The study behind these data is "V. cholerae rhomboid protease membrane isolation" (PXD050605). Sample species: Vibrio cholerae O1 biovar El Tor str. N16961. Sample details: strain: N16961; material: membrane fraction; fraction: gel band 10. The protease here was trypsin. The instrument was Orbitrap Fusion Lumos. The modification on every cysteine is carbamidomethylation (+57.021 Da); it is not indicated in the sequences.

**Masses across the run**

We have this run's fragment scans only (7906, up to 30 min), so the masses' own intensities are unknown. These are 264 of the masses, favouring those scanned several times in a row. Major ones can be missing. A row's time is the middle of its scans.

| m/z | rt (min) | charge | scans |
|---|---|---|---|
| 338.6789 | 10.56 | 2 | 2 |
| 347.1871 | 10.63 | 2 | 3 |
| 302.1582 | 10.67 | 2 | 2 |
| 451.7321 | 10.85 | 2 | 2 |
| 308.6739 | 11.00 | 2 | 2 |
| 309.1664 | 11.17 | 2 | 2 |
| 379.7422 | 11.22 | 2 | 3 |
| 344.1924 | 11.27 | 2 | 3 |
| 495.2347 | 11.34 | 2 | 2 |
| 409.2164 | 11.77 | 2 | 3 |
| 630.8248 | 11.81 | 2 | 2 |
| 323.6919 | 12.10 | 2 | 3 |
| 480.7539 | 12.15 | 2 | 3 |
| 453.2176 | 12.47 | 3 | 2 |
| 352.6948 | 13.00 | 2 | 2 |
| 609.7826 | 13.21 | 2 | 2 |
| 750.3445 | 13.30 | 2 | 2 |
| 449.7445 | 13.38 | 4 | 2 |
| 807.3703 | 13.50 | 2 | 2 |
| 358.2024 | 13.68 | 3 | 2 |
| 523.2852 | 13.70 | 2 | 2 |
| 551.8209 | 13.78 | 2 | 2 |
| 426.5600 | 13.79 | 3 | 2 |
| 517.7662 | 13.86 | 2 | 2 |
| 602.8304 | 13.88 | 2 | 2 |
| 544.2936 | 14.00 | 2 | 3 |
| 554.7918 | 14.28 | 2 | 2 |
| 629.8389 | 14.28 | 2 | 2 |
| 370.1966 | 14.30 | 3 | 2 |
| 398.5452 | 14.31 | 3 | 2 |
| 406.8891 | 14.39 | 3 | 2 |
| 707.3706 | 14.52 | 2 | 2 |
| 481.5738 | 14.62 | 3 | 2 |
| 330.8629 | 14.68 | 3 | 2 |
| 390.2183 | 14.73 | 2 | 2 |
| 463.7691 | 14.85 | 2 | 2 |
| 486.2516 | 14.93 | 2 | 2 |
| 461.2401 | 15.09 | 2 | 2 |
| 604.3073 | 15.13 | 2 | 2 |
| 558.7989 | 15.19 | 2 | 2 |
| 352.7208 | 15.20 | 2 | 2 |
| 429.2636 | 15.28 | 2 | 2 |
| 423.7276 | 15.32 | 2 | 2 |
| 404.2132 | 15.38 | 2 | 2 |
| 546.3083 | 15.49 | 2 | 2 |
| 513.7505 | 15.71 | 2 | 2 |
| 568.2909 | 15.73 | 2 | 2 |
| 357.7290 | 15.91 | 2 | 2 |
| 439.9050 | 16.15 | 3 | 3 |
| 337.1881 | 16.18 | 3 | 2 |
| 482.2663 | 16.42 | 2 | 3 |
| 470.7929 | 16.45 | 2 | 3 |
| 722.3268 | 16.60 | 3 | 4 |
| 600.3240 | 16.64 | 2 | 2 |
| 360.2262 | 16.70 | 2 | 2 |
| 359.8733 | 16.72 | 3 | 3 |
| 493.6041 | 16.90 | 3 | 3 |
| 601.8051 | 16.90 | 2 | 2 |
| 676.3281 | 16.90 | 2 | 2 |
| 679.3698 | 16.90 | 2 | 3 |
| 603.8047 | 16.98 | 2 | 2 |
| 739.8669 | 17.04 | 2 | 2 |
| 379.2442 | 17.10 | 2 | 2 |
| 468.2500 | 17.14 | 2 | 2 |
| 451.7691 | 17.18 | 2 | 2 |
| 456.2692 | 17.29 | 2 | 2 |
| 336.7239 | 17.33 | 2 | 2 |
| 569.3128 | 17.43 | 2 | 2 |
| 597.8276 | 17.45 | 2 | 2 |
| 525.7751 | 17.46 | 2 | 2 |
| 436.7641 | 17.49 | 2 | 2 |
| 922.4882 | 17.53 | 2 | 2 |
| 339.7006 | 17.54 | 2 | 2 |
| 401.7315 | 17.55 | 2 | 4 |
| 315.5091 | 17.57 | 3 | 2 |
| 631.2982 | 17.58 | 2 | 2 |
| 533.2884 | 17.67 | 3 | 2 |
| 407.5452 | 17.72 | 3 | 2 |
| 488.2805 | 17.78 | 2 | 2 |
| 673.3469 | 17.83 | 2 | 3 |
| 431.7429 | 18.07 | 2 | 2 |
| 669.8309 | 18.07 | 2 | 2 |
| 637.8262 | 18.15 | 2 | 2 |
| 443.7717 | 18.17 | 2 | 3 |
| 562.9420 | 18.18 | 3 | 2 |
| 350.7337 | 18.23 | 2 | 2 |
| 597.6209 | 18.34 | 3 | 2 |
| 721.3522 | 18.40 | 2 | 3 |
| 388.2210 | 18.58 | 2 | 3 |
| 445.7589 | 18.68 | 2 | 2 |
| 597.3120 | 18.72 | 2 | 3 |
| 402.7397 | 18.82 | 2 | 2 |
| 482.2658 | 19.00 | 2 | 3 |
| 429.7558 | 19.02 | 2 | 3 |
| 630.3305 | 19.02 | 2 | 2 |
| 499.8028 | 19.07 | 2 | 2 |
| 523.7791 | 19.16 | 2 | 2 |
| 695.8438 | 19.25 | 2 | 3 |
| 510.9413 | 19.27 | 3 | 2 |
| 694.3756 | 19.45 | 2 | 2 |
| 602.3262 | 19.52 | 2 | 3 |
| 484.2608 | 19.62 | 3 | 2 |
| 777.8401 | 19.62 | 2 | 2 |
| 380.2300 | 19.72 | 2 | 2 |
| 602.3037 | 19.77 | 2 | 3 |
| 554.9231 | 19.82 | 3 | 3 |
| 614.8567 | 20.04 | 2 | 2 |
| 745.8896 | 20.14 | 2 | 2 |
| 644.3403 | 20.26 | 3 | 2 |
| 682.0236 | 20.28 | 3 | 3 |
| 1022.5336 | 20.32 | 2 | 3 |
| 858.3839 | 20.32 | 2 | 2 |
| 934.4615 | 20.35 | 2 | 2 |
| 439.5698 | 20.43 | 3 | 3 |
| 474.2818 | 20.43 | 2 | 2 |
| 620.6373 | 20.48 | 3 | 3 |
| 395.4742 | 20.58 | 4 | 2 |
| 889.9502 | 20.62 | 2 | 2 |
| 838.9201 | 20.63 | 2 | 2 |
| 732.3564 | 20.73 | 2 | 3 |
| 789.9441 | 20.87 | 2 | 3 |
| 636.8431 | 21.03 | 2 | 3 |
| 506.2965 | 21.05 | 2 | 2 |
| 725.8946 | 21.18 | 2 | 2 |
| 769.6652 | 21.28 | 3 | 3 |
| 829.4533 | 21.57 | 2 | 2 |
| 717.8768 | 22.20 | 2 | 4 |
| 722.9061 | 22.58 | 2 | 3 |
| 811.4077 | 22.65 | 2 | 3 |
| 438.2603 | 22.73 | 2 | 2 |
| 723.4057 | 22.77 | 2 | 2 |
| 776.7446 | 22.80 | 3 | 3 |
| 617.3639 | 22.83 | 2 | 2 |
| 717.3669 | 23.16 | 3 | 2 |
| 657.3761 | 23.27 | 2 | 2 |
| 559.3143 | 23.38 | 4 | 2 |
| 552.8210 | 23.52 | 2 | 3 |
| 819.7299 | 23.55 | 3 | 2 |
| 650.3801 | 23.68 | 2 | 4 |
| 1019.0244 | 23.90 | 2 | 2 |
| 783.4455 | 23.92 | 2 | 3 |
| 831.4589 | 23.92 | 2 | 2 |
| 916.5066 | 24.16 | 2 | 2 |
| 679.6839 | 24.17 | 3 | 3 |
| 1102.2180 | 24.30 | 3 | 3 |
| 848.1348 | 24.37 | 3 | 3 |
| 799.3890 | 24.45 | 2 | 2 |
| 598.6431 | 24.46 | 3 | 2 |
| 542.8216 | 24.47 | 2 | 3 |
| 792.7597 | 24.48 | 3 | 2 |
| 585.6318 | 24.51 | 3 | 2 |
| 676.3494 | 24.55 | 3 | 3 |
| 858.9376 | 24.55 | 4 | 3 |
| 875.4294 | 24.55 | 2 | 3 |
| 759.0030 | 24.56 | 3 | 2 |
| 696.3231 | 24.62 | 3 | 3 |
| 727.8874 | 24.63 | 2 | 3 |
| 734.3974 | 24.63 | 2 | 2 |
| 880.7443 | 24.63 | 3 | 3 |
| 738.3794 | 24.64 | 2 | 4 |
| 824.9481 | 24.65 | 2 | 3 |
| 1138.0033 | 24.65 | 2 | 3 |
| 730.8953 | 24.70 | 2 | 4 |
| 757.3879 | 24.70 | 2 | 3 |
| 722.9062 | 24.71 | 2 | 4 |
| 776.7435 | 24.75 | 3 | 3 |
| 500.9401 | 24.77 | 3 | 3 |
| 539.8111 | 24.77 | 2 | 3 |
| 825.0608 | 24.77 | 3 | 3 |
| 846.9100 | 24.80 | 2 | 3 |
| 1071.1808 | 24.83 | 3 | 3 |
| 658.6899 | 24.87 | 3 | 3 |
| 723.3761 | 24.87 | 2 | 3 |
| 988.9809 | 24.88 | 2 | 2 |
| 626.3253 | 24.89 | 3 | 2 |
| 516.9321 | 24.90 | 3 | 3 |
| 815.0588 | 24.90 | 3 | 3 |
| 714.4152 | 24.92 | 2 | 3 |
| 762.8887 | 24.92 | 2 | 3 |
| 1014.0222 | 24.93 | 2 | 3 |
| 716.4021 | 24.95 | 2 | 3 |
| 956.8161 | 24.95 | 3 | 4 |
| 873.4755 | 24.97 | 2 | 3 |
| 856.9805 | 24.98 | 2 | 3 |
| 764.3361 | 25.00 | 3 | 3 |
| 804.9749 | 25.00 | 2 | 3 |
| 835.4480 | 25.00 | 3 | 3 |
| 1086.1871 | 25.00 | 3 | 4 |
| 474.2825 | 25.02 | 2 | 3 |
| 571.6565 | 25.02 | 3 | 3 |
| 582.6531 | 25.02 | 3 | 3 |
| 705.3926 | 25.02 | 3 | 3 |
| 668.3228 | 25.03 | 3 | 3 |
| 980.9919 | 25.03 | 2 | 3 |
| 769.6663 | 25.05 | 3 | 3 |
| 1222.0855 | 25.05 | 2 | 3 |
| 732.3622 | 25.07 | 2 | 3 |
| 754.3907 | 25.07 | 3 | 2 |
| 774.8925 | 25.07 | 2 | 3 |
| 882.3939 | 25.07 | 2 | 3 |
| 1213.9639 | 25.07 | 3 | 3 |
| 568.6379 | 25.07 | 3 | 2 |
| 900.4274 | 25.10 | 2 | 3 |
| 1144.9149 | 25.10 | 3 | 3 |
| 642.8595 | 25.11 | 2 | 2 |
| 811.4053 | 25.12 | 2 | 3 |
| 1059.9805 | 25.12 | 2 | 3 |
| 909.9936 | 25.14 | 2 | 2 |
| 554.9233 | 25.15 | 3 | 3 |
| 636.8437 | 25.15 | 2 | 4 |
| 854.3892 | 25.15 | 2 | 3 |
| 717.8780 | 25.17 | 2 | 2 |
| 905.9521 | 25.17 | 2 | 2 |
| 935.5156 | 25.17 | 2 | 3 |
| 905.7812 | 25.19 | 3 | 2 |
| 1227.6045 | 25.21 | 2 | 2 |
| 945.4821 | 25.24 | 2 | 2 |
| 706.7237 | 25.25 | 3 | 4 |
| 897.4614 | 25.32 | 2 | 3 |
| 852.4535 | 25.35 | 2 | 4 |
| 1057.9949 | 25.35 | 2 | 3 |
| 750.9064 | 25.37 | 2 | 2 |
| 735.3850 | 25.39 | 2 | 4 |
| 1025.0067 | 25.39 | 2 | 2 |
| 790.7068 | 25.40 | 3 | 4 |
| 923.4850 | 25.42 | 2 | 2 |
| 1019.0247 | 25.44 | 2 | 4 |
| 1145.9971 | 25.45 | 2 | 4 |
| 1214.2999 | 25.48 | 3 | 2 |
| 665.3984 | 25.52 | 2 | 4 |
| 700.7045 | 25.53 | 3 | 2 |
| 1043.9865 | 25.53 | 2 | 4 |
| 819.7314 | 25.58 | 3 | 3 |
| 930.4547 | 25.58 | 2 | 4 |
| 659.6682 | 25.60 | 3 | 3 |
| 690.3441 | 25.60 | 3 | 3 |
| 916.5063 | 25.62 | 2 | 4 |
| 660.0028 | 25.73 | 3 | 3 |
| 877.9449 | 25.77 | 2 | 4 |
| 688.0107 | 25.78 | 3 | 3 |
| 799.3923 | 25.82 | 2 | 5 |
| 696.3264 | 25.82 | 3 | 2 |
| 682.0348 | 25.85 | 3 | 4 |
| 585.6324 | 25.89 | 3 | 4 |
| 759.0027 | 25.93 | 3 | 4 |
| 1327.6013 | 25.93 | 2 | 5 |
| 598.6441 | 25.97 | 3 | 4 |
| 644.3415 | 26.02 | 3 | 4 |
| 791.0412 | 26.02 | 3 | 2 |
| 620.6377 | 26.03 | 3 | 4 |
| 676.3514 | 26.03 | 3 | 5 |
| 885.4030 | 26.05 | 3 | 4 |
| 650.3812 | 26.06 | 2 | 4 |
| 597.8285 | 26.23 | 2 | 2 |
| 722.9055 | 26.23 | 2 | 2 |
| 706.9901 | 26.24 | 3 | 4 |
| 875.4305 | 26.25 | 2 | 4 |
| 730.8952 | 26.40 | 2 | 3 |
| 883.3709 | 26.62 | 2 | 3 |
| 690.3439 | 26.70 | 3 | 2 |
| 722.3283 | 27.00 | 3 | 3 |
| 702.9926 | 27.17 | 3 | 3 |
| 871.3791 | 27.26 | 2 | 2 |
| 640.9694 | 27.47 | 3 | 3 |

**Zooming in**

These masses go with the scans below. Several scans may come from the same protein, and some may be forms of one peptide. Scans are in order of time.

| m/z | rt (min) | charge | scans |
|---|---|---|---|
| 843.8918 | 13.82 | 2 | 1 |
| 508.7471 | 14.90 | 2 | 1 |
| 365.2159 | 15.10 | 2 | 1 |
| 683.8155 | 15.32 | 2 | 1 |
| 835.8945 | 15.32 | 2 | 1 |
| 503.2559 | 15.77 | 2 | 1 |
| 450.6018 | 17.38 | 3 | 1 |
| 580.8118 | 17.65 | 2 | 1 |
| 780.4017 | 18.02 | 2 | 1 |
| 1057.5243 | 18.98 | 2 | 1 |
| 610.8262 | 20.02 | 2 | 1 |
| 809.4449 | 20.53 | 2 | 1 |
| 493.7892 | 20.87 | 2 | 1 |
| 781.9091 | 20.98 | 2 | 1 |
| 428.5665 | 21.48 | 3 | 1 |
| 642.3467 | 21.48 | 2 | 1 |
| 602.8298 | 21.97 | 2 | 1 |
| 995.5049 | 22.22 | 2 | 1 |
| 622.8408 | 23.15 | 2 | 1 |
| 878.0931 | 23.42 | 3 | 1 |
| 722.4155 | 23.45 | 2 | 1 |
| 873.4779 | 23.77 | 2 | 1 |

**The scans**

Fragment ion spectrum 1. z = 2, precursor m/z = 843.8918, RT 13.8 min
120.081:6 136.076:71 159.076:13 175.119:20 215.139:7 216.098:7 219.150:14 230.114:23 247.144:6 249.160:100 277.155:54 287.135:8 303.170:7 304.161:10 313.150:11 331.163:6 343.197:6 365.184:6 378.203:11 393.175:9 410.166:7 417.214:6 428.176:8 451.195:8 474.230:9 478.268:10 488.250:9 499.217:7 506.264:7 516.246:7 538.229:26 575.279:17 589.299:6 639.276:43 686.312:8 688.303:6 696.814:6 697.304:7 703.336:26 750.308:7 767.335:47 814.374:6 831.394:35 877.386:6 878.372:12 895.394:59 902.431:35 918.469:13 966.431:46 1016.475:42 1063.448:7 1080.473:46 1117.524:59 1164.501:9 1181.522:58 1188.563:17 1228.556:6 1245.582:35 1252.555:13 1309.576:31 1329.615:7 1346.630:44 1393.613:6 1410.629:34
Labelled peaks: 249.160 (a2); 136.076 (imm Y); 1117.524 (y10-CH4SO); 895.394 (y7); 1181.522 (y10); 277.155 (b2); 767.335 (y6); 1080.473 (y9); 966.431 (y8); 1346.630 (y13-CH4SO); 639.276 (y5); 1016.475 (y9-CH4SO); 902.431 (b9-H2O); 831.394 (y7-CH4SO); 1245.582 (y12-CH4SO); 1410.629 (y13); 1309.576 (y12); 538.229 (y4); 703.336 (b7-H2O); 230.114 (int. QT); 175.119 (y1); 1188.563 (y11-CH4SO); 575.279 (y5-CH4SO); 1252.555 (y11); 159.076 (int. TG); 878.372 (y7-NH3); 378.203 (b3); 478.268 (a5); 304.161 (y2); 474.230 (y4-CH4SO); 1164.501 (y10-NH3); 488.250 (b5-H2O); 287.135 (y2-NH3); 451.195 (y3); 216.098 (int. TN); 1063.448 (y9-NH3); 697.304 (y13-NH3^2); 215.139 (int. LT); 750.308 (y6-NH3); 506.264 (b5); 331.163 (int. TGAT); 877.386 (y7-H2O); 343.197 (int. LTGA); 1393.613 (y13-NH3); 589.299 (b6-H2O); 417.214 (b4-H2O); 696.814 (y13-H2O^2)
Candidate: YLTGATNAQQTSM[+15.9949]ER, confident
From: Flagellin D (flaD, P0C6C6)

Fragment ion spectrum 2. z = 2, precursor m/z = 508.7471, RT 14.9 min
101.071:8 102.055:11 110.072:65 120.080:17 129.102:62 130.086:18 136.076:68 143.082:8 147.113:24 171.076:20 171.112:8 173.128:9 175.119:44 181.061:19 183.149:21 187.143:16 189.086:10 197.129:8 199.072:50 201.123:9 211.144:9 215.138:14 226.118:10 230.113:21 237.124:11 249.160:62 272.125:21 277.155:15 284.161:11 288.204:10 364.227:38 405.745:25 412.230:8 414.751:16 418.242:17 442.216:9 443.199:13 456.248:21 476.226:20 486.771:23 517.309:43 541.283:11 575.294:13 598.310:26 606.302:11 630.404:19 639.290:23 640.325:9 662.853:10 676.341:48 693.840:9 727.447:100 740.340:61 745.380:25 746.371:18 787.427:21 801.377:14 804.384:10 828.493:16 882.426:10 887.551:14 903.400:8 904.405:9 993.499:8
Labelled peaks: 136.076 (imm Y); 249.160 (a2); 740.340 (y6); 676.341 (y6-CH4SO); 175.119 (y1); 639.290 (y5); 476.226 (y4); 277.155 (b2); 443.199 (y7-H2O^2); 575.294 (y5-CH4SO); 904.405 (y7+i); 903.400 (y7); 412.230 (y4-CH4SO)
Candidate: LYTYGM[+15.9949]PR, confident
From: Toxin TseL (tseL, Q9KS43)

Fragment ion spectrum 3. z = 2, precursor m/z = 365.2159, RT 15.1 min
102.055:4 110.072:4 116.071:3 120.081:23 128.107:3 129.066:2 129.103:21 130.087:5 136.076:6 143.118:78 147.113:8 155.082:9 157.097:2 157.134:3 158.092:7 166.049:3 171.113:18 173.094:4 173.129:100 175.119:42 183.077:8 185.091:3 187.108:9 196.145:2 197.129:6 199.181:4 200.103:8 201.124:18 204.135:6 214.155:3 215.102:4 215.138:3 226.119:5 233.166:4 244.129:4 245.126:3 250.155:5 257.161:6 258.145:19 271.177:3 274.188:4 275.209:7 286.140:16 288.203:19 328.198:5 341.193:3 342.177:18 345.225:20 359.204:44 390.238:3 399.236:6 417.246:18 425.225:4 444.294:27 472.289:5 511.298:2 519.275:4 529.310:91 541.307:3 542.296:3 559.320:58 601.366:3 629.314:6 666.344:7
Labelled peaks: 143.118 (a2); 559.320 (y5); 175.119 (y1); 444.294 (y4); 345.225 (y3); 258.145 (a3); 171.113 (b2); 286.140 (b3); 158.092 (y1-NH3); 257.161 (y2-NH3); 328.198 (y3-NH3); 274.188 (y2); 541.307 (y5-H2O); 542.296 (y5-NH3)
Candidate: GLDVAVR, fairly confident
From: Flagellin D (flaD, P0C6C6)

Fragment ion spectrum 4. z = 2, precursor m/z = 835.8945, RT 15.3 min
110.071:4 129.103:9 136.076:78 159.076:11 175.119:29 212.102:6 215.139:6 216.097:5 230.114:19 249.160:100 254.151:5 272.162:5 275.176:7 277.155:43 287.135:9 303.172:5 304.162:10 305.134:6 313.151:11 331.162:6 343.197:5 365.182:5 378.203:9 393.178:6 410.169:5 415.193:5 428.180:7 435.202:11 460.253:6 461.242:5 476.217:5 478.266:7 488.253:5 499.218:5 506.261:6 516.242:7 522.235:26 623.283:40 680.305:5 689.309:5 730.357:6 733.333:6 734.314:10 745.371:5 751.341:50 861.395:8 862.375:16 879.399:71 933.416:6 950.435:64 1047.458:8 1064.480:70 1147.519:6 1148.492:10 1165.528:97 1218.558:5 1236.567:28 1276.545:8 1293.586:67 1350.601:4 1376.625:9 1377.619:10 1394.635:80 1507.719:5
Against scan 1, the neutral mass is about 15.99 Da lighter. Recurring here: that scan's b2, b3, b5, y1 and y2. Shifted by that mass: that scan's y3 to 435.202, y4 to 522.235, y5 to 623.283, y6 to 751.341, y7 to 879.399.
Labelled peaks: 249.160 (a2); 1165.528 (y10); 1394.635 (y13); 136.076 (imm Y); 879.399 (y7); 1064.480 (y9); 1293.586 (y12); 950.435 (y8); 751.341 (y6); 277.155 (b2); 623.283 (y5); 175.119 (y1); 522.235 (y4); 230.114 (int. QT); 862.375 (y7-NH3); 159.076 (int. TG); 435.202 (y3); 1148.492 (y10-NH3); 1377.619 (y13-NH3); 304.162 (y2); 734.314 (y6-NH3); 378.203 (b3); 287.135 (y2-NH3); 1376.625 (y13-H2O); 1047.458 (y9-NH3); 861.395 (y7-H2O); 478.266 (a5); 331.162 (int. TGAT); 215.139 (int. LT); 212.102 (int. QT-H2O); 933.416 (y8-NH3); 733.333 (y6-H2O); 1147.519 (y10-H2O); 506.261 (b5); 488.253 (b5-H2O); 343.197 (int. LTGA); 415.193 (int. TNAQ); 216.097 (int. TN); 254.151 (int. LTG-H2O); 1507.719 (y14); 689.309 (y13-NH3^2); 272.162 (int. LTG); 1350.601 (b13-NH3)
Candidate: YLTGATNAQQTSMER, confident
From: Flagellin D (flaD, P0C6C6)

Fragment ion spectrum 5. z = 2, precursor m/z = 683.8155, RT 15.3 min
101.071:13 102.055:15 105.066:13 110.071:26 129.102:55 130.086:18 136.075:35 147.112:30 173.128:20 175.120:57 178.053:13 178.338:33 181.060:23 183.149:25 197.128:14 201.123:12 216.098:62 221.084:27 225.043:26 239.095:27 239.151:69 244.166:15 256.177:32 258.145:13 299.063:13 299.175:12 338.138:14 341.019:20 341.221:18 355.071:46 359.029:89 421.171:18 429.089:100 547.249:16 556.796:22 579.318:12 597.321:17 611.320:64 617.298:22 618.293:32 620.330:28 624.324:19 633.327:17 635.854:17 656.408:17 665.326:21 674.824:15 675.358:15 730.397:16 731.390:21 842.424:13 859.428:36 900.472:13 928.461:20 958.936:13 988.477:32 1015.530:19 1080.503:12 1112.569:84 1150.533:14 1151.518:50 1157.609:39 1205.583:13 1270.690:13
Labelled peaks: nothing assigned
Candidate: none found

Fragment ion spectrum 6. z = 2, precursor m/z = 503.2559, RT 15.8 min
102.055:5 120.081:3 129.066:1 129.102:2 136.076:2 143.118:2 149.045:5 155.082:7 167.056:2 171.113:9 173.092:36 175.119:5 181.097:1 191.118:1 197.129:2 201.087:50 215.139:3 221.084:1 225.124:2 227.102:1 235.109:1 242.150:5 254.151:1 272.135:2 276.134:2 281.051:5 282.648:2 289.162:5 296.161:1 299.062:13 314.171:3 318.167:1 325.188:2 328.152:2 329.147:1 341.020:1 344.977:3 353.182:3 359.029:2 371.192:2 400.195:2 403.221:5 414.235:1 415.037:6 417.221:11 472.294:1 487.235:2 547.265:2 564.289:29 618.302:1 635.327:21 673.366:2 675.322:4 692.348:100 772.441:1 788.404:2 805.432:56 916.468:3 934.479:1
Labelled peaks: 692.348 (y6); 805.432 (y7); 201.087 (b2); 173.092 (a2); 564.289 (y4); 635.327 (y5); 417.221 (y3); 171.113 (int. LG); 403.221 (y7^2); 289.162 (y2); 175.119 (y1); 102.055 (imm E); 242.150 (int. LGA); 675.322 (y6-NH3); 120.081 (imm F); 314.171 (b3); 353.182 (b4-H2O); 916.468 (y8-H2O); 547.265 (y4-NH3); 788.404 (y7-NH3); 143.118 (int. LG-CO); 276.134 (int. FQ); 400.195 (y3-NH3); 272.135 (y2-NH3); 371.192 (b4); 282.648 (y4^2); 296.161 (b3-H2O); 934.479 (y8); 318.167 (y5^2); 618.302 (y5-NH3); 129.066 (int. GA)
Candidate: AELGAFQNR, fairly confident
From: Flagellin D (flaD, P0C6C6) (or a close relative)

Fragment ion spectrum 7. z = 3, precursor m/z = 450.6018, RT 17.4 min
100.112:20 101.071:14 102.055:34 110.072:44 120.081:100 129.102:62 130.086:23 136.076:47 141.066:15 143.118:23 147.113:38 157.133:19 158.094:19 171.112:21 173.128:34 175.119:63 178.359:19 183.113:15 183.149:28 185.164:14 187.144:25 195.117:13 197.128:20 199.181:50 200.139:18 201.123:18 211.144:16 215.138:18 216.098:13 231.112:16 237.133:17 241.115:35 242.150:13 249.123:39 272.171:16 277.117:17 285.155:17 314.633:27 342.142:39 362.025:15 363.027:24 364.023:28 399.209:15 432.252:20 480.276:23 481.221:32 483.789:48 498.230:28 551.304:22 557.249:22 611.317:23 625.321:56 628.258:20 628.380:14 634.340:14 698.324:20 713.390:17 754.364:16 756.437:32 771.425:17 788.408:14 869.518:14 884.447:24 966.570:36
Labelled peaks: 175.119 (y1); 483.789 (y8^2); 966.570 (y8); 756.437 (y6); 143.118 (a2); 171.112 (b2); 158.094 (y1-NH3); 285.155 (b3); 272.171 (y2); 628.380 (y5); 101.071 (imm Q); 869.518 (y7)
Candidate: LGNVPIQDIKPR, confident
From: Phage integrase (VC_0516, Q9KUK2)
Looks chimeric with: HVPM[+15.9949]M[+15.9949]LIGVHGE/3 at m/z 451.22, with 237.133 (b2); 342.142 (y3); 481.221 (b4); 498.230 (y5); 611.317 (y6); 628.258 (b5)

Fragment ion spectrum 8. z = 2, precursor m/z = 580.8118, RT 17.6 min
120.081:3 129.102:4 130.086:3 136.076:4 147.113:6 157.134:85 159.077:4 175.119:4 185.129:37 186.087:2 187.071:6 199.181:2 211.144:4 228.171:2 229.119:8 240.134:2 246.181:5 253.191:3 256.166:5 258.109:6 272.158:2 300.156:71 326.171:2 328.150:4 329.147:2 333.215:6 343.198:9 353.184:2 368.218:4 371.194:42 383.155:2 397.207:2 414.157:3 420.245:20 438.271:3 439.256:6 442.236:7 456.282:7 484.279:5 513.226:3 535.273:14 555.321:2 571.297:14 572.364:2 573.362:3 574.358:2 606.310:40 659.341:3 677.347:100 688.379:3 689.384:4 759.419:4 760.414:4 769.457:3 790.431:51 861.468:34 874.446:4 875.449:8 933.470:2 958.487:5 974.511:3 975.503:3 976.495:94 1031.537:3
Labelled peaks: 677.347 (y7); 976.495 (y10); 157.134 (a2); 300.156 (b3); 790.431 (y8); 371.194 (b4); 606.310 (y6); 185.129 (b2); 861.468 (y9); 420.245 (y4); 535.273 (y5); 343.198 (a4); 229.119 (int. LD); 456.282 (a5); 333.215 (y3); 258.109 (int. AAD); 147.113 (y1); 187.071 (int. DA); 246.181 (y2); 484.279 (b5); 958.487 (y10-H2O); 256.166 (int. ALA); 129.102 (y1-H2O); 159.077 (int. DA-CO); 659.341 (y7-H2O); 130.086 (y1-NH3); 353.184 (b4-H2O); 228.171 (y2-H2O); 272.158 (a3)
Candidate: ALDALAADSSVK, confident
From: Fatty acid oxidation complex subunit alpha (fadB, Q9KNI1)

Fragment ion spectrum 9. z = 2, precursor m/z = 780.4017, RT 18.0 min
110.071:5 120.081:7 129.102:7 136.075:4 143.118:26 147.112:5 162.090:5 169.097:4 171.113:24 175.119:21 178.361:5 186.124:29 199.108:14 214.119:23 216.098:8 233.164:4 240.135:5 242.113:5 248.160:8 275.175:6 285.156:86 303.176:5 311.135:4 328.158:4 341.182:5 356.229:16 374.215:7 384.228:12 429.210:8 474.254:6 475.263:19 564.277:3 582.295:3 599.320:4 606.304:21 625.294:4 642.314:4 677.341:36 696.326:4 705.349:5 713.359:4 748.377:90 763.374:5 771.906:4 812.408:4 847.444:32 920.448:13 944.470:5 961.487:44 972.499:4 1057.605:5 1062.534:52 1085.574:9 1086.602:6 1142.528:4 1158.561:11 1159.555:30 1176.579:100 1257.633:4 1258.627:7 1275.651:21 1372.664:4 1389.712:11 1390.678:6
Labelled peaks: 1176.579 (y11); 748.377 (y7); 285.156 (b3); 1062.534 (y10); 961.487 (y9); 677.341 (y6); 847.444 (y8); 1159.555 (y11-NH3); 186.124 (int. VN-CO); 143.118 (a2); 171.113 (b2); 214.119 (int. VN); 606.304 (y5); 175.119 (y1); 1275.651 (y12); 475.263 (y4); 356.229 (a4); 384.228 (b4); 1158.561 (y11-H2O); 216.098 (int. NT); 429.210 (int. NVNT); 374.215 (y3); 1258.627 (y12-NH3); 303.176 (y2); 944.470 (y9-NH3); 696.326 (b7-NH3); 1257.633 (b13); 1372.664 (y13-NH3); 713.359 (b7); 599.320 (b6); 582.295 (b6-NH3)
Candidate: AVNVNTNVAAMTAQR, confident
From: Flagellin D (flaD, P0C6C6)

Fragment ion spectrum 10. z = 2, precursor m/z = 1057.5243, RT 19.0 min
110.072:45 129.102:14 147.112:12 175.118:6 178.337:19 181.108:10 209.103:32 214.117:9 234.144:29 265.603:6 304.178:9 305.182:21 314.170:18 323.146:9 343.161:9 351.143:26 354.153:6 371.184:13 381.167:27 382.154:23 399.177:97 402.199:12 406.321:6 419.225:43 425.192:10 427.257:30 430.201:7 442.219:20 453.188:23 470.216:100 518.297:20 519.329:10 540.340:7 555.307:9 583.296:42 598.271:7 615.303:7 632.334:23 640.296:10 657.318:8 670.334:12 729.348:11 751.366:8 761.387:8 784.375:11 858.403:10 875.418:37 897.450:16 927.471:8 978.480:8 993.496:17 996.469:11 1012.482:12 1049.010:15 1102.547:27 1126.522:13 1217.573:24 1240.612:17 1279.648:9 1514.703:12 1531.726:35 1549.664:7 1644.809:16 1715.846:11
Labelled peaks: 470.216 (b4); 399.177 (b3); 110.072 (imm H); 419.225 (y4); 583.296 (b5); 875.418 (y8); 1531.726 (y14); 209.103 (int. HA); 234.144 (y2); 381.167 (b3-H2O); 1102.547 (y10); 1217.573 (y11); 632.334 (y6); 382.154 (b3-NH3); 453.188 (b4-NH3); 305.182 (y3); 518.297 (y5); 442.219 (a4); 1644.809 (y15); 897.450 (b8); 1049.010 (precursor-NH3^2); 129.102 (y1-H2O); 1126.522 (b10); 371.184 (a3); 1012.482 (b9); 402.199 (y4-NH3); 1514.703 (y14-NH3); 147.112 (y1); 670.334 (b6); 1715.846 (y16); 784.375 (b7); 181.108 (int. HA-CO); 858.403 (y8-NH3); 323.146 (int. NHA); 343.161 (int. NLD); 214.117 (int. NV); 761.387 (y7); 657.318 (y12-NH3^2); 615.303 (y6-NH3)
Candidate: FNHAISNLDNINENVNASK, fairly confident
From: Flagellin D (flaD, P0C6C6)

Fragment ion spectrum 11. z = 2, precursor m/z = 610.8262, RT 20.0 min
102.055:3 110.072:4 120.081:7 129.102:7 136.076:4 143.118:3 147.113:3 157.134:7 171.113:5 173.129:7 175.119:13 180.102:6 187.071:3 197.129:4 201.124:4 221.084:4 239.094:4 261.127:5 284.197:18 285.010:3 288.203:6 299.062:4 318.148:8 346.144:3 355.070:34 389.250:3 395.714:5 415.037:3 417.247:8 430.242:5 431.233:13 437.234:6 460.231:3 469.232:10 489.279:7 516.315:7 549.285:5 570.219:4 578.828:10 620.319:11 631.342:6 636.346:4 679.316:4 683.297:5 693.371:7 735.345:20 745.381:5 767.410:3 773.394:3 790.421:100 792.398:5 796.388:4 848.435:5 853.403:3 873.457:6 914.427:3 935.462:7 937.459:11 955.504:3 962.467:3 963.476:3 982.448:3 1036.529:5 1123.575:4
Labelled peaks: 790.421 (y8); 284.197 (b3); 175.119 (y1); 431.233 (b4); 937.459 (y9); 578.828 (precursor-CH4SO^2); 469.232 (y9^2); 318.148 (int. GIM[+15.9949]); 489.279 (y5); 693.371 (y7); 120.081 (imm F); 173.129 (int. TV-CO); 873.457 (y9-CH4SO); 437.234 (y9-CH4SO^2); 395.714 (y8^2); 261.127 (int. IM[+15.9949]); 171.113 (b2); 201.124 (int. TV); 636.346 (y6); 460.231 (y9-H2O^2); 143.118 (a2); 773.394 (y8-NH3)
Candidate: LGIM[+15.9949]PGFGGTVR, confident
From: Fatty acid oxidation complex subunit alpha (fadB, Q9KNI1)
Looks chimeric with: ALGGHENLTSIDACITR/3 at m/z 609.97, with 389.250 (y3); 549.285 (y4); 620.319 (y5); 679.316 (b7); 735.345 (y6); 792.398 (b8); 848.435 (y7); 935.462 (y8)

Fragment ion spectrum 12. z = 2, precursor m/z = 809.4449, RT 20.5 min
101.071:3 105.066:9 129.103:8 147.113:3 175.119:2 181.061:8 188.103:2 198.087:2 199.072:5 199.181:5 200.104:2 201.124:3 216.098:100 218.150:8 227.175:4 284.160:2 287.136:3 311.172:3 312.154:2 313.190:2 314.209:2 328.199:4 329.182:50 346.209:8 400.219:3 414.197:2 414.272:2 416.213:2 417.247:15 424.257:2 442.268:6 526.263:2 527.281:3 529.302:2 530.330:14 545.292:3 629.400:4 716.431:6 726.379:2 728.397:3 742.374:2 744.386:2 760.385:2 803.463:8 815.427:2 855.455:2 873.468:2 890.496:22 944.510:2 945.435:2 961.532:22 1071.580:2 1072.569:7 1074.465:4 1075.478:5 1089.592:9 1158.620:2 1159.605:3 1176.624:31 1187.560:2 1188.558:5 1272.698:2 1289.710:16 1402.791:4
Labelled peaks: 216.098 (b2); 329.182 (b3); 1176.624 (y12); 961.532 (y10); 890.496 (y9); 1289.710 (y13); 417.247 (y4); 530.330 (y5); 1089.592 (y11); 129.103 (y1-H2O); 803.463 (y8); 346.209 (y3); 218.150 (y2); 1072.569 (y11-NH3); 716.431 (y7); 442.268 (b4); 199.072 (b2-NH3); 199.181 (int. IL-CO); 1402.791 (y14); 328.199 (y3-H2O); 227.175 (int. IL); 629.400 (y6); 1159.605 (y12-NH3); 400.219 (y4-NH3); 311.172 (b3-H2O); 147.113 (y1); 101.071 (imm Q); 287.136 (int. SQA); 728.397 (b7); 201.124 (y2-NH3); 200.104 (int. QA); 1158.620 (y12-H2O); 312.154 (b3-NH3); 188.103 (a2); 529.302 (b5); 1071.580 (y11-H2O); 313.190 (int. LAQ); 198.087 (b2-H2O); 424.257 (b4-H2O); 414.272 (a4); 944.510 (y10-NH3); 873.468 (y9-NH3); 314.209 (int. ILS); 815.427 (b8)
Candidate: SQILSQASSSVLAQAK, confident
From: Flagellin D (flaD, P0C6C6)

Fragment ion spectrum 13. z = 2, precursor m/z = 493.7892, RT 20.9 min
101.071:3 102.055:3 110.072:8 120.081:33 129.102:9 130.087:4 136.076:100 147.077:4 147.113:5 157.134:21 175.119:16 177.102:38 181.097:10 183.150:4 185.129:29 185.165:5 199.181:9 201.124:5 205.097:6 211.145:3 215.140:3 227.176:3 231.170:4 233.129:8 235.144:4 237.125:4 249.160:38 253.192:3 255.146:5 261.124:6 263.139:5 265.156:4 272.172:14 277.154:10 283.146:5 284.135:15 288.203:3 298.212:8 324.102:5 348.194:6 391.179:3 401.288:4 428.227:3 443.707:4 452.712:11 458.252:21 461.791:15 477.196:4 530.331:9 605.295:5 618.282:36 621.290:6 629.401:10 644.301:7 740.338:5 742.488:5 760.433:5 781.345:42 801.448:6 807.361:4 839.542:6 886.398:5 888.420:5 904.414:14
Labelled peaks: 175.119 (y1); 461.791 (precursor-CH4SO^2); 629.401 (y5); 181.097 (b2-CH4SO); 530.331 (y4); 839.542 (y7); 742.488 (y6); 401.288 (y3); 102.055 (imm E); 288.203 (y2)
Candidate: M[+15.9949]PLVEIIR, fairly confident
From: Fatty acid oxidation complex subunit alpha (fadB, Q9KNI1)

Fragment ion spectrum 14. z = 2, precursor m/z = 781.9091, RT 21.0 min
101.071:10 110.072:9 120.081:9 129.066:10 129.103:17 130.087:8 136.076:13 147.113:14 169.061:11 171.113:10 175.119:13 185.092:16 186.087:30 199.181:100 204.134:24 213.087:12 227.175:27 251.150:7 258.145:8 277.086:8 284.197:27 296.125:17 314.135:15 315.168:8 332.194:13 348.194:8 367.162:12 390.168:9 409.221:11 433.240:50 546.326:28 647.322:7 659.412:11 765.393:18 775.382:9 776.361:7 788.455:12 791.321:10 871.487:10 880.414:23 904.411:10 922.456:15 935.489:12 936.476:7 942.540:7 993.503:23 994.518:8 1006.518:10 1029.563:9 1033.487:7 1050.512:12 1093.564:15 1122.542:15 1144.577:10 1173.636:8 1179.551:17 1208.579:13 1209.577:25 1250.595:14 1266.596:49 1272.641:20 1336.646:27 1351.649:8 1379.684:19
Labelled peaks: 199.181 (a2); 433.240 (y4); 546.326 (y5); 227.175 (b2); 1336.646 (y13); 284.197 (b3); 204.134 (y2); 1272.641 (y13-CH4SO); 129.103 (y1-H2O); 1093.564 (y10); 147.113 (y1); 1208.579 (y11); 332.194 (y3); 788.455 (y7); 935.489 (y8); 659.412 (y6); 101.071 (imm Q); 1006.518 (y9); 129.066 (int. GA); 171.113 (int. IG); 904.411 (b9); 871.487 (y8-CH4SO); 390.168 (int. M[+15.9949]EI); 1029.563 (y10-CH4SO); 315.168 (y3-NH3); 130.087 (y1-NH3); 277.086 (int. M[+15.9949]E)
Candidate: LIGADSAM[+15.9949]EIITQGK, confident
From: Fatty acid oxidation complex subunit alpha (fadB, Q9KNI1)
Looks chimeric with: GQLGSELDNEIAYR/2 at m/z 782.88, with 175.119 (y1); 186.087 (b2); 409.221 (y3); 765.393 (y6); 880.414 (y7); 993.503 (y8); 1122.542 (y9); 1209.577 (y10); 1266.596 (y11); 1379.684 (y12)

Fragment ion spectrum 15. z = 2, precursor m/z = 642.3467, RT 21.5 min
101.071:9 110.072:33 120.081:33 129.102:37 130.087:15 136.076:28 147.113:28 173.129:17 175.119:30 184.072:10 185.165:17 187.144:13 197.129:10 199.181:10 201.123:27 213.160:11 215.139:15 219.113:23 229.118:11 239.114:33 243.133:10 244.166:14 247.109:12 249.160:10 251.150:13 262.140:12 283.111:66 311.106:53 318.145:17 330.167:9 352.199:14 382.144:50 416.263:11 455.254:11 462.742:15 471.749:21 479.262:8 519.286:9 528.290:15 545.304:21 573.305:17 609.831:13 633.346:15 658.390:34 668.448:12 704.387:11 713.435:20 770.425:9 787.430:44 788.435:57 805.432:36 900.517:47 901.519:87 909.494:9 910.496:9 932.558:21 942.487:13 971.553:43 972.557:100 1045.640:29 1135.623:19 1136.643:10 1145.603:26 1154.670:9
Labelled peaks: 129.102 (y1-H2O); 805.432 (y7); 110.072 (imm H); 147.113 (y1); 201.123 (a2); 471.749 (y8^2); 130.087 (y1-NH3); 633.346 (precursor-H2O^2); 462.742 (y8-H2O^2); 528.290 (y9^2); 352.199 (int. LHT); 942.487 (y8); 262.140 (y2); 704.387 (y6); 229.118 (b2); 330.167 (int. LES); 519.286 (y9-H2O^2); 479.262 (b4)
Candidate: LDLHTLESLDK, confident
From: Fatty acid oxidation complex subunit alpha (fadB, Q9KNI1)

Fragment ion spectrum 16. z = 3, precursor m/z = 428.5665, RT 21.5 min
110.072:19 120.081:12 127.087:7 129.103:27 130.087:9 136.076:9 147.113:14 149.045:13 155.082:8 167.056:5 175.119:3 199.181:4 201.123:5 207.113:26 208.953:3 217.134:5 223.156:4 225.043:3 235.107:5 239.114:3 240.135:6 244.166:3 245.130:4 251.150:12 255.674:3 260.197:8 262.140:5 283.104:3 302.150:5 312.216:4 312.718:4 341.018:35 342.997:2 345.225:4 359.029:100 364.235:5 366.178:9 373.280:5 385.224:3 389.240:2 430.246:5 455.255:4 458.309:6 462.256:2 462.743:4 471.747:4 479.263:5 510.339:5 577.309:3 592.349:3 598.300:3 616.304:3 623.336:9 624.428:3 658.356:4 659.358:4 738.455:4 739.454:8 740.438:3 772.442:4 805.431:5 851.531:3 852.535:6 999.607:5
The same neutral mass as scan 15, in a different charge state and at about the same time. The peaks in common include that scan's b4, y1, y2, y7 and y8^2.
Labelled peaks: 129.103 (y1-H2O); 110.072 (imm H); 147.113 (y1); 130.087 (y1-NH3); 240.135 (b4^2); 201.123 (a2); 805.431 (y7); 479.263 (b4); 262.140 (y2); 471.747 (y8^2); 462.743 (y8-H2O^2); 462.256 (y4)
Candidate: LDLHTLESLDK, confident
From: Fatty acid oxidation complex subunit alpha (fadB, Q9KNI1)

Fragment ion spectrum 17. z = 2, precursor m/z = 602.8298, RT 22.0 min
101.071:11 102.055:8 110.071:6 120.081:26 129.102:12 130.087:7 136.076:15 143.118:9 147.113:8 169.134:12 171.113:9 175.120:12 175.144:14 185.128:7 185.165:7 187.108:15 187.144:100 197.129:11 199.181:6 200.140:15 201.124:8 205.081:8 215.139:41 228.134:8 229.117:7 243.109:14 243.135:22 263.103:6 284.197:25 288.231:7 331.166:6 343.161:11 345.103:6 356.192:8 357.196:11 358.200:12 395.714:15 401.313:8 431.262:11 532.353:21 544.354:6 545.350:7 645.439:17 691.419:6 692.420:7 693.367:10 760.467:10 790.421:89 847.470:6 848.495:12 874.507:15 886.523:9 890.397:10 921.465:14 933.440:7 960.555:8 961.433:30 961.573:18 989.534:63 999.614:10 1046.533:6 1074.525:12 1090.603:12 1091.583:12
Relative to scan 11, the neutral mass is about 15.99 Da lighter. The peaks in common include scan 11's b2, b3, y1, y7, y8 and y8^2. Shifted by that mass: scan 11's y9 to 921.465.
Labelled peaks: 790.421 (y8); 120.081 (imm F); 284.197 (b3); 395.714 (y8^2); 921.465 (y9); 1074.525 (y11-NH3); 175.120 (y1); 1091.583 (y11); 693.367 (y7); 171.113 (b2); 143.118 (a2)
Candidate: LGIMPGFGGTVR, confident
From: Fatty acid oxidation complex subunit alpha (fadB, Q9KNI1)

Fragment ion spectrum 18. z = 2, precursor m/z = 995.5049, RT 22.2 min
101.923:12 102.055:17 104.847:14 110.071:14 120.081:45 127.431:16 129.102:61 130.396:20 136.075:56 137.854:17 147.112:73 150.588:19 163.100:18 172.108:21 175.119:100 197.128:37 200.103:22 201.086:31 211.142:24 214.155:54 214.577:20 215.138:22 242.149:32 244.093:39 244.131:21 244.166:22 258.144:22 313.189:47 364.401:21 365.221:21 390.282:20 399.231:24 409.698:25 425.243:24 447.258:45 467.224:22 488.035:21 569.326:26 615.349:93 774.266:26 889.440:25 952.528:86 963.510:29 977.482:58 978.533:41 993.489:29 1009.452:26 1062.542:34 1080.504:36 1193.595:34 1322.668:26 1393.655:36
Labelled peaks: 615.349 (y6); 147.112 (y1); 129.102 (y1-H2O); 214.155 (a2); 313.189 (b3); 120.081 (imm F); 447.258 (y4); 1080.504 (y10); 1393.655 (y13); 1193.595 (y11); 242.149 (b2); 993.489 (y9); 467.224 (b5-NH3); 258.144 (int. ASV); 244.131 (y2-NH3); 102.055 (imm E)
Candidate: QLANGIAELSFCAPASVNK, confident
From: Fatty acid oxidation complex subunit alpha (fadB, Q9KNI1)

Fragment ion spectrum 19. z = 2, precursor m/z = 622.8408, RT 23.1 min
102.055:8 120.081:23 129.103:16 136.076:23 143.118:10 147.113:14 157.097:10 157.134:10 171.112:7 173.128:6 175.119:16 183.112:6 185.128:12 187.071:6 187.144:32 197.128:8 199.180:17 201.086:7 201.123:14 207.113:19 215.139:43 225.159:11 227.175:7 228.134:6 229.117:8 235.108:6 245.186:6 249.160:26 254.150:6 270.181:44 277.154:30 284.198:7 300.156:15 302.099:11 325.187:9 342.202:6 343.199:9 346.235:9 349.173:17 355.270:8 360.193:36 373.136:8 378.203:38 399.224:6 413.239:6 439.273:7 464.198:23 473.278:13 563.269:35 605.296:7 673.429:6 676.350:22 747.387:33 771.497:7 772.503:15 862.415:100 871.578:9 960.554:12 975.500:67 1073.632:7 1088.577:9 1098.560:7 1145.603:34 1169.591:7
Labelled peaks: 862.415 (y8); 975.500 (y9); 270.181 (b3); 563.269 (y5); 1145.603 (y11); 747.387 (y7); 464.198 (y4); 676.350 (y6); 349.173 (y3); 199.180 (int. LL-CO); 129.103 (a2); 300.156 (int. LDA); 201.123 (int. LD-CO); 147.113 (y1); 185.128 (int. AI); 143.118 (int. GL-CO); 157.134 (int. AI-CO); 157.097 (b2); 1088.577 (y10); 229.117 (int. LD); 171.112 (int. GL); 1098.560 (b11); 227.175 (int. LL); 284.198 (int. GLL); 399.224 (int. GLLD); 413.239 (int. LLDA); 342.202 (int. LLD); 187.071 (int. DA)
Candidate: VGLLDAIVDSDK, confident
From: Fatty acid oxidation complex subunit alpha (fadB, Q9KNI1)

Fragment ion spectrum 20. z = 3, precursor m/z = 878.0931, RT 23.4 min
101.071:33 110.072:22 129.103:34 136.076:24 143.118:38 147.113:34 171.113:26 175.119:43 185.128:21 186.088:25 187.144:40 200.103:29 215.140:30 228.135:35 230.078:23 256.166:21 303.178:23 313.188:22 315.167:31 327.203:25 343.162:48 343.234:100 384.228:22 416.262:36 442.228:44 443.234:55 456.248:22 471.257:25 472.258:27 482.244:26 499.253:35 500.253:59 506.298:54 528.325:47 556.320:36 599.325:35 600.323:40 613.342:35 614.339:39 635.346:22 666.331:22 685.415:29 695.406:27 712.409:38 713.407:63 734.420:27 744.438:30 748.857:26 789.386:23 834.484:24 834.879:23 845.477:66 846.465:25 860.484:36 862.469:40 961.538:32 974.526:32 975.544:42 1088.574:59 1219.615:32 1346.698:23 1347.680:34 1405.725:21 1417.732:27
Labelled peaks: 845.477 (y7); 1088.574 (y9); 175.119 (y1); 416.262 (y3); 1347.680 (y12); 101.071 (imm Q); 1219.615 (y10); 974.526 (y8); 744.438 (y6); 186.088 (b2); 303.178 (y2)
Candidate: NANDGISIAQTAEGAMNETTNILQR, fairly confident
From: Flagellin D (flaD, P0C6C6) (or a close relative)

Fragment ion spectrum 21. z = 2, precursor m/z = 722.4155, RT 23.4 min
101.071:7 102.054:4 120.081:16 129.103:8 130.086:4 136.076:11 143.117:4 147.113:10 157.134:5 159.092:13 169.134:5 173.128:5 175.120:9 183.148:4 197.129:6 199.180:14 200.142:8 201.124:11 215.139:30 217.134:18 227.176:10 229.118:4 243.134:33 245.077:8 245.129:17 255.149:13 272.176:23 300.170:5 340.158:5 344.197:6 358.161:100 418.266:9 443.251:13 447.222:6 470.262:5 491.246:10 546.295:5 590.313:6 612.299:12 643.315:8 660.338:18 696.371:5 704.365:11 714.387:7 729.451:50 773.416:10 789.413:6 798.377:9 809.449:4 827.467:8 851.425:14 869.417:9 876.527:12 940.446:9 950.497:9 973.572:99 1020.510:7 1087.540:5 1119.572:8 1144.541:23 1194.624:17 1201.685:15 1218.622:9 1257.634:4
Labelled peaks: 358.161 (b3); 973.572 (y9); 729.451 (y7); 243.134 (b2); 215.139 (a2); 217.134 (int. PF-CO); 245.129 (int. PF); 120.081 (imm F); 1201.685 (y11); 876.527 (y8); 201.124 (int. LS); 147.113 (y1); 418.266 (y4); 129.103 (y1-H2O); 245.077 (int. ED); 470.262 (int. PTLSA); 173.128 (int. LS-CO); 102.054 (imm E); 229.118 (int. DL); 130.086 (y1-NH3)
Candidate: LEDLPFPTLSALK, fairly confident
From: Fatty acid oxidation complex subunit alpha (fadB, Q9KNI1)

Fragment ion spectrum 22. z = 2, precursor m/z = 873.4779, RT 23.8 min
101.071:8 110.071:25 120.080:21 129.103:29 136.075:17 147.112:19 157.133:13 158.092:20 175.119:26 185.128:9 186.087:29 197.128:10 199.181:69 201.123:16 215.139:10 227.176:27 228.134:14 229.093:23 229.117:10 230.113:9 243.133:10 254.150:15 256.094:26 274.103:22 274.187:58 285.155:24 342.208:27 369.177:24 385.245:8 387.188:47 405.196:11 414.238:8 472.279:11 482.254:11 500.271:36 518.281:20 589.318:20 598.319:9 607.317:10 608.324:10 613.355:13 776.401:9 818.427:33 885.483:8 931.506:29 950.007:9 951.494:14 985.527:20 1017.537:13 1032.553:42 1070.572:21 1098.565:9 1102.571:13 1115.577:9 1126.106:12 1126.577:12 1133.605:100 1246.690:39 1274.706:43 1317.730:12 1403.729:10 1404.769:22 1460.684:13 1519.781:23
Labelled peaks: 1133.605 (y10); 199.181 (a2); 387.188 (y3-H2O); 1032.553 (y9); 1246.690 (y11); 500.271 (b5); 818.427 (y7); 931.506 (y8); 129.103 (y1-H2O); 227.176 (b2); 342.208 (b3); 256.094 (int. DSA-H2O); 1519.781 (y14); 274.103 (int. DSA); 1404.769 (y13); 589.318 (y5); 518.281 (y4); 147.112 (y1); 201.123 (int. ID-CO); 613.355 (b6); 157.133 (int. AI-CO); 1317.730 (y12); 405.196 (y3); 482.254 (b5-H2O); 472.279 (a5); 229.117 (int. ID); 243.133 (int. IE); 215.139 (int. IT); 197.128 (int. IT-H2O); 1115.577 (y10-H2O); 230.113 (int. TQ); 185.128 (int. AI); 101.071 (imm Q)
Candidate: LIDSAITTLTQAIEEK, confident
From: Fatty acid oxidation complex subunit alpha (fadB, Q9KNI1)

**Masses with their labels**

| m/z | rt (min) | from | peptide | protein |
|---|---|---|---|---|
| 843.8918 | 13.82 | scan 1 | YLTGATNAQQTSM[+15.9949]ER | flaD |
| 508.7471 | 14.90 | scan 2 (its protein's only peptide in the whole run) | LYTYGM[+15.9949]PR | tseL (rests on one peptide) |
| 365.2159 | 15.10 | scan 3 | GLDVAVR | flaD |
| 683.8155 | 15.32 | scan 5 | unlabelled | - |
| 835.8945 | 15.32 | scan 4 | YLTGATNAQQTSMER | flaD |
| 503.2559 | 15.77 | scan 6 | AELGAFQNR | flaD (or a close relative) |
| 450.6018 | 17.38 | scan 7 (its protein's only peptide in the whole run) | LGNVPIQDIKPR | Phage integrase (Q9KUK2) (rests on one peptide) |
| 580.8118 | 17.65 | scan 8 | ALDALAADSSVK | fadB |
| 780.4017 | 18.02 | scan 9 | AVNVNTNVAAMTAQR | flaD |
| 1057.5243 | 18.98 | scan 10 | FNHAISNLDNINENVNASK | flaD |
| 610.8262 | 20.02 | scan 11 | LGIM[+15.9949]PGFGGTVR | fadB |
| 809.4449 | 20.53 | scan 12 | SQILSQASSSVLAQAK | flaD |
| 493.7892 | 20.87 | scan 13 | M[+15.9949]PLVEIIR | fadB |
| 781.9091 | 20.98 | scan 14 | LIGADSAM[+15.9949]EIITQGK | fadB |
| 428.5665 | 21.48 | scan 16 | LDLHTLESLDK | fadB |
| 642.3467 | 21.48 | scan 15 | LDLHTLESLDK | fadB |
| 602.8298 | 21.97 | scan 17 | LGIMPGFGGTVR | fadB |
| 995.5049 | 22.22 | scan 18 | QLANGIAELSFCAPASVNK | fadB |
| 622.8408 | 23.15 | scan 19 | VGLLDAIVDSDK | fadB |
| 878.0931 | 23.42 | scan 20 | NANDGISIAQTAEGAMNETTNILQR | flaD (or a close relative) |
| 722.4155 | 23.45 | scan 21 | LEDLPFPTLSALK | fadB |
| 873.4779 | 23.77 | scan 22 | LIDSAITTLTQAIEEK | fadB |

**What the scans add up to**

- Scans 1, 3, 4, 6, 9, 10, 12 and 20: 7 peptides of Flagellin D (flaD, P0C6C6). These scans cover residues 2-31, 60-91, 306-333 and 351-366 of its 377 residues. 2 of the peptides could also come from a close relative.
- Scans 8, 11, 13, 14, 15, 16, 17, 18, 19, 21 and 22: 9 peptides of Fatty acid oxidation complex subunit alpha (fadB, Q9KNI1). These scans cover residues 12-53, 98-110, 142-153, 157-171, 181-208 and 459-466 of its 723 residues.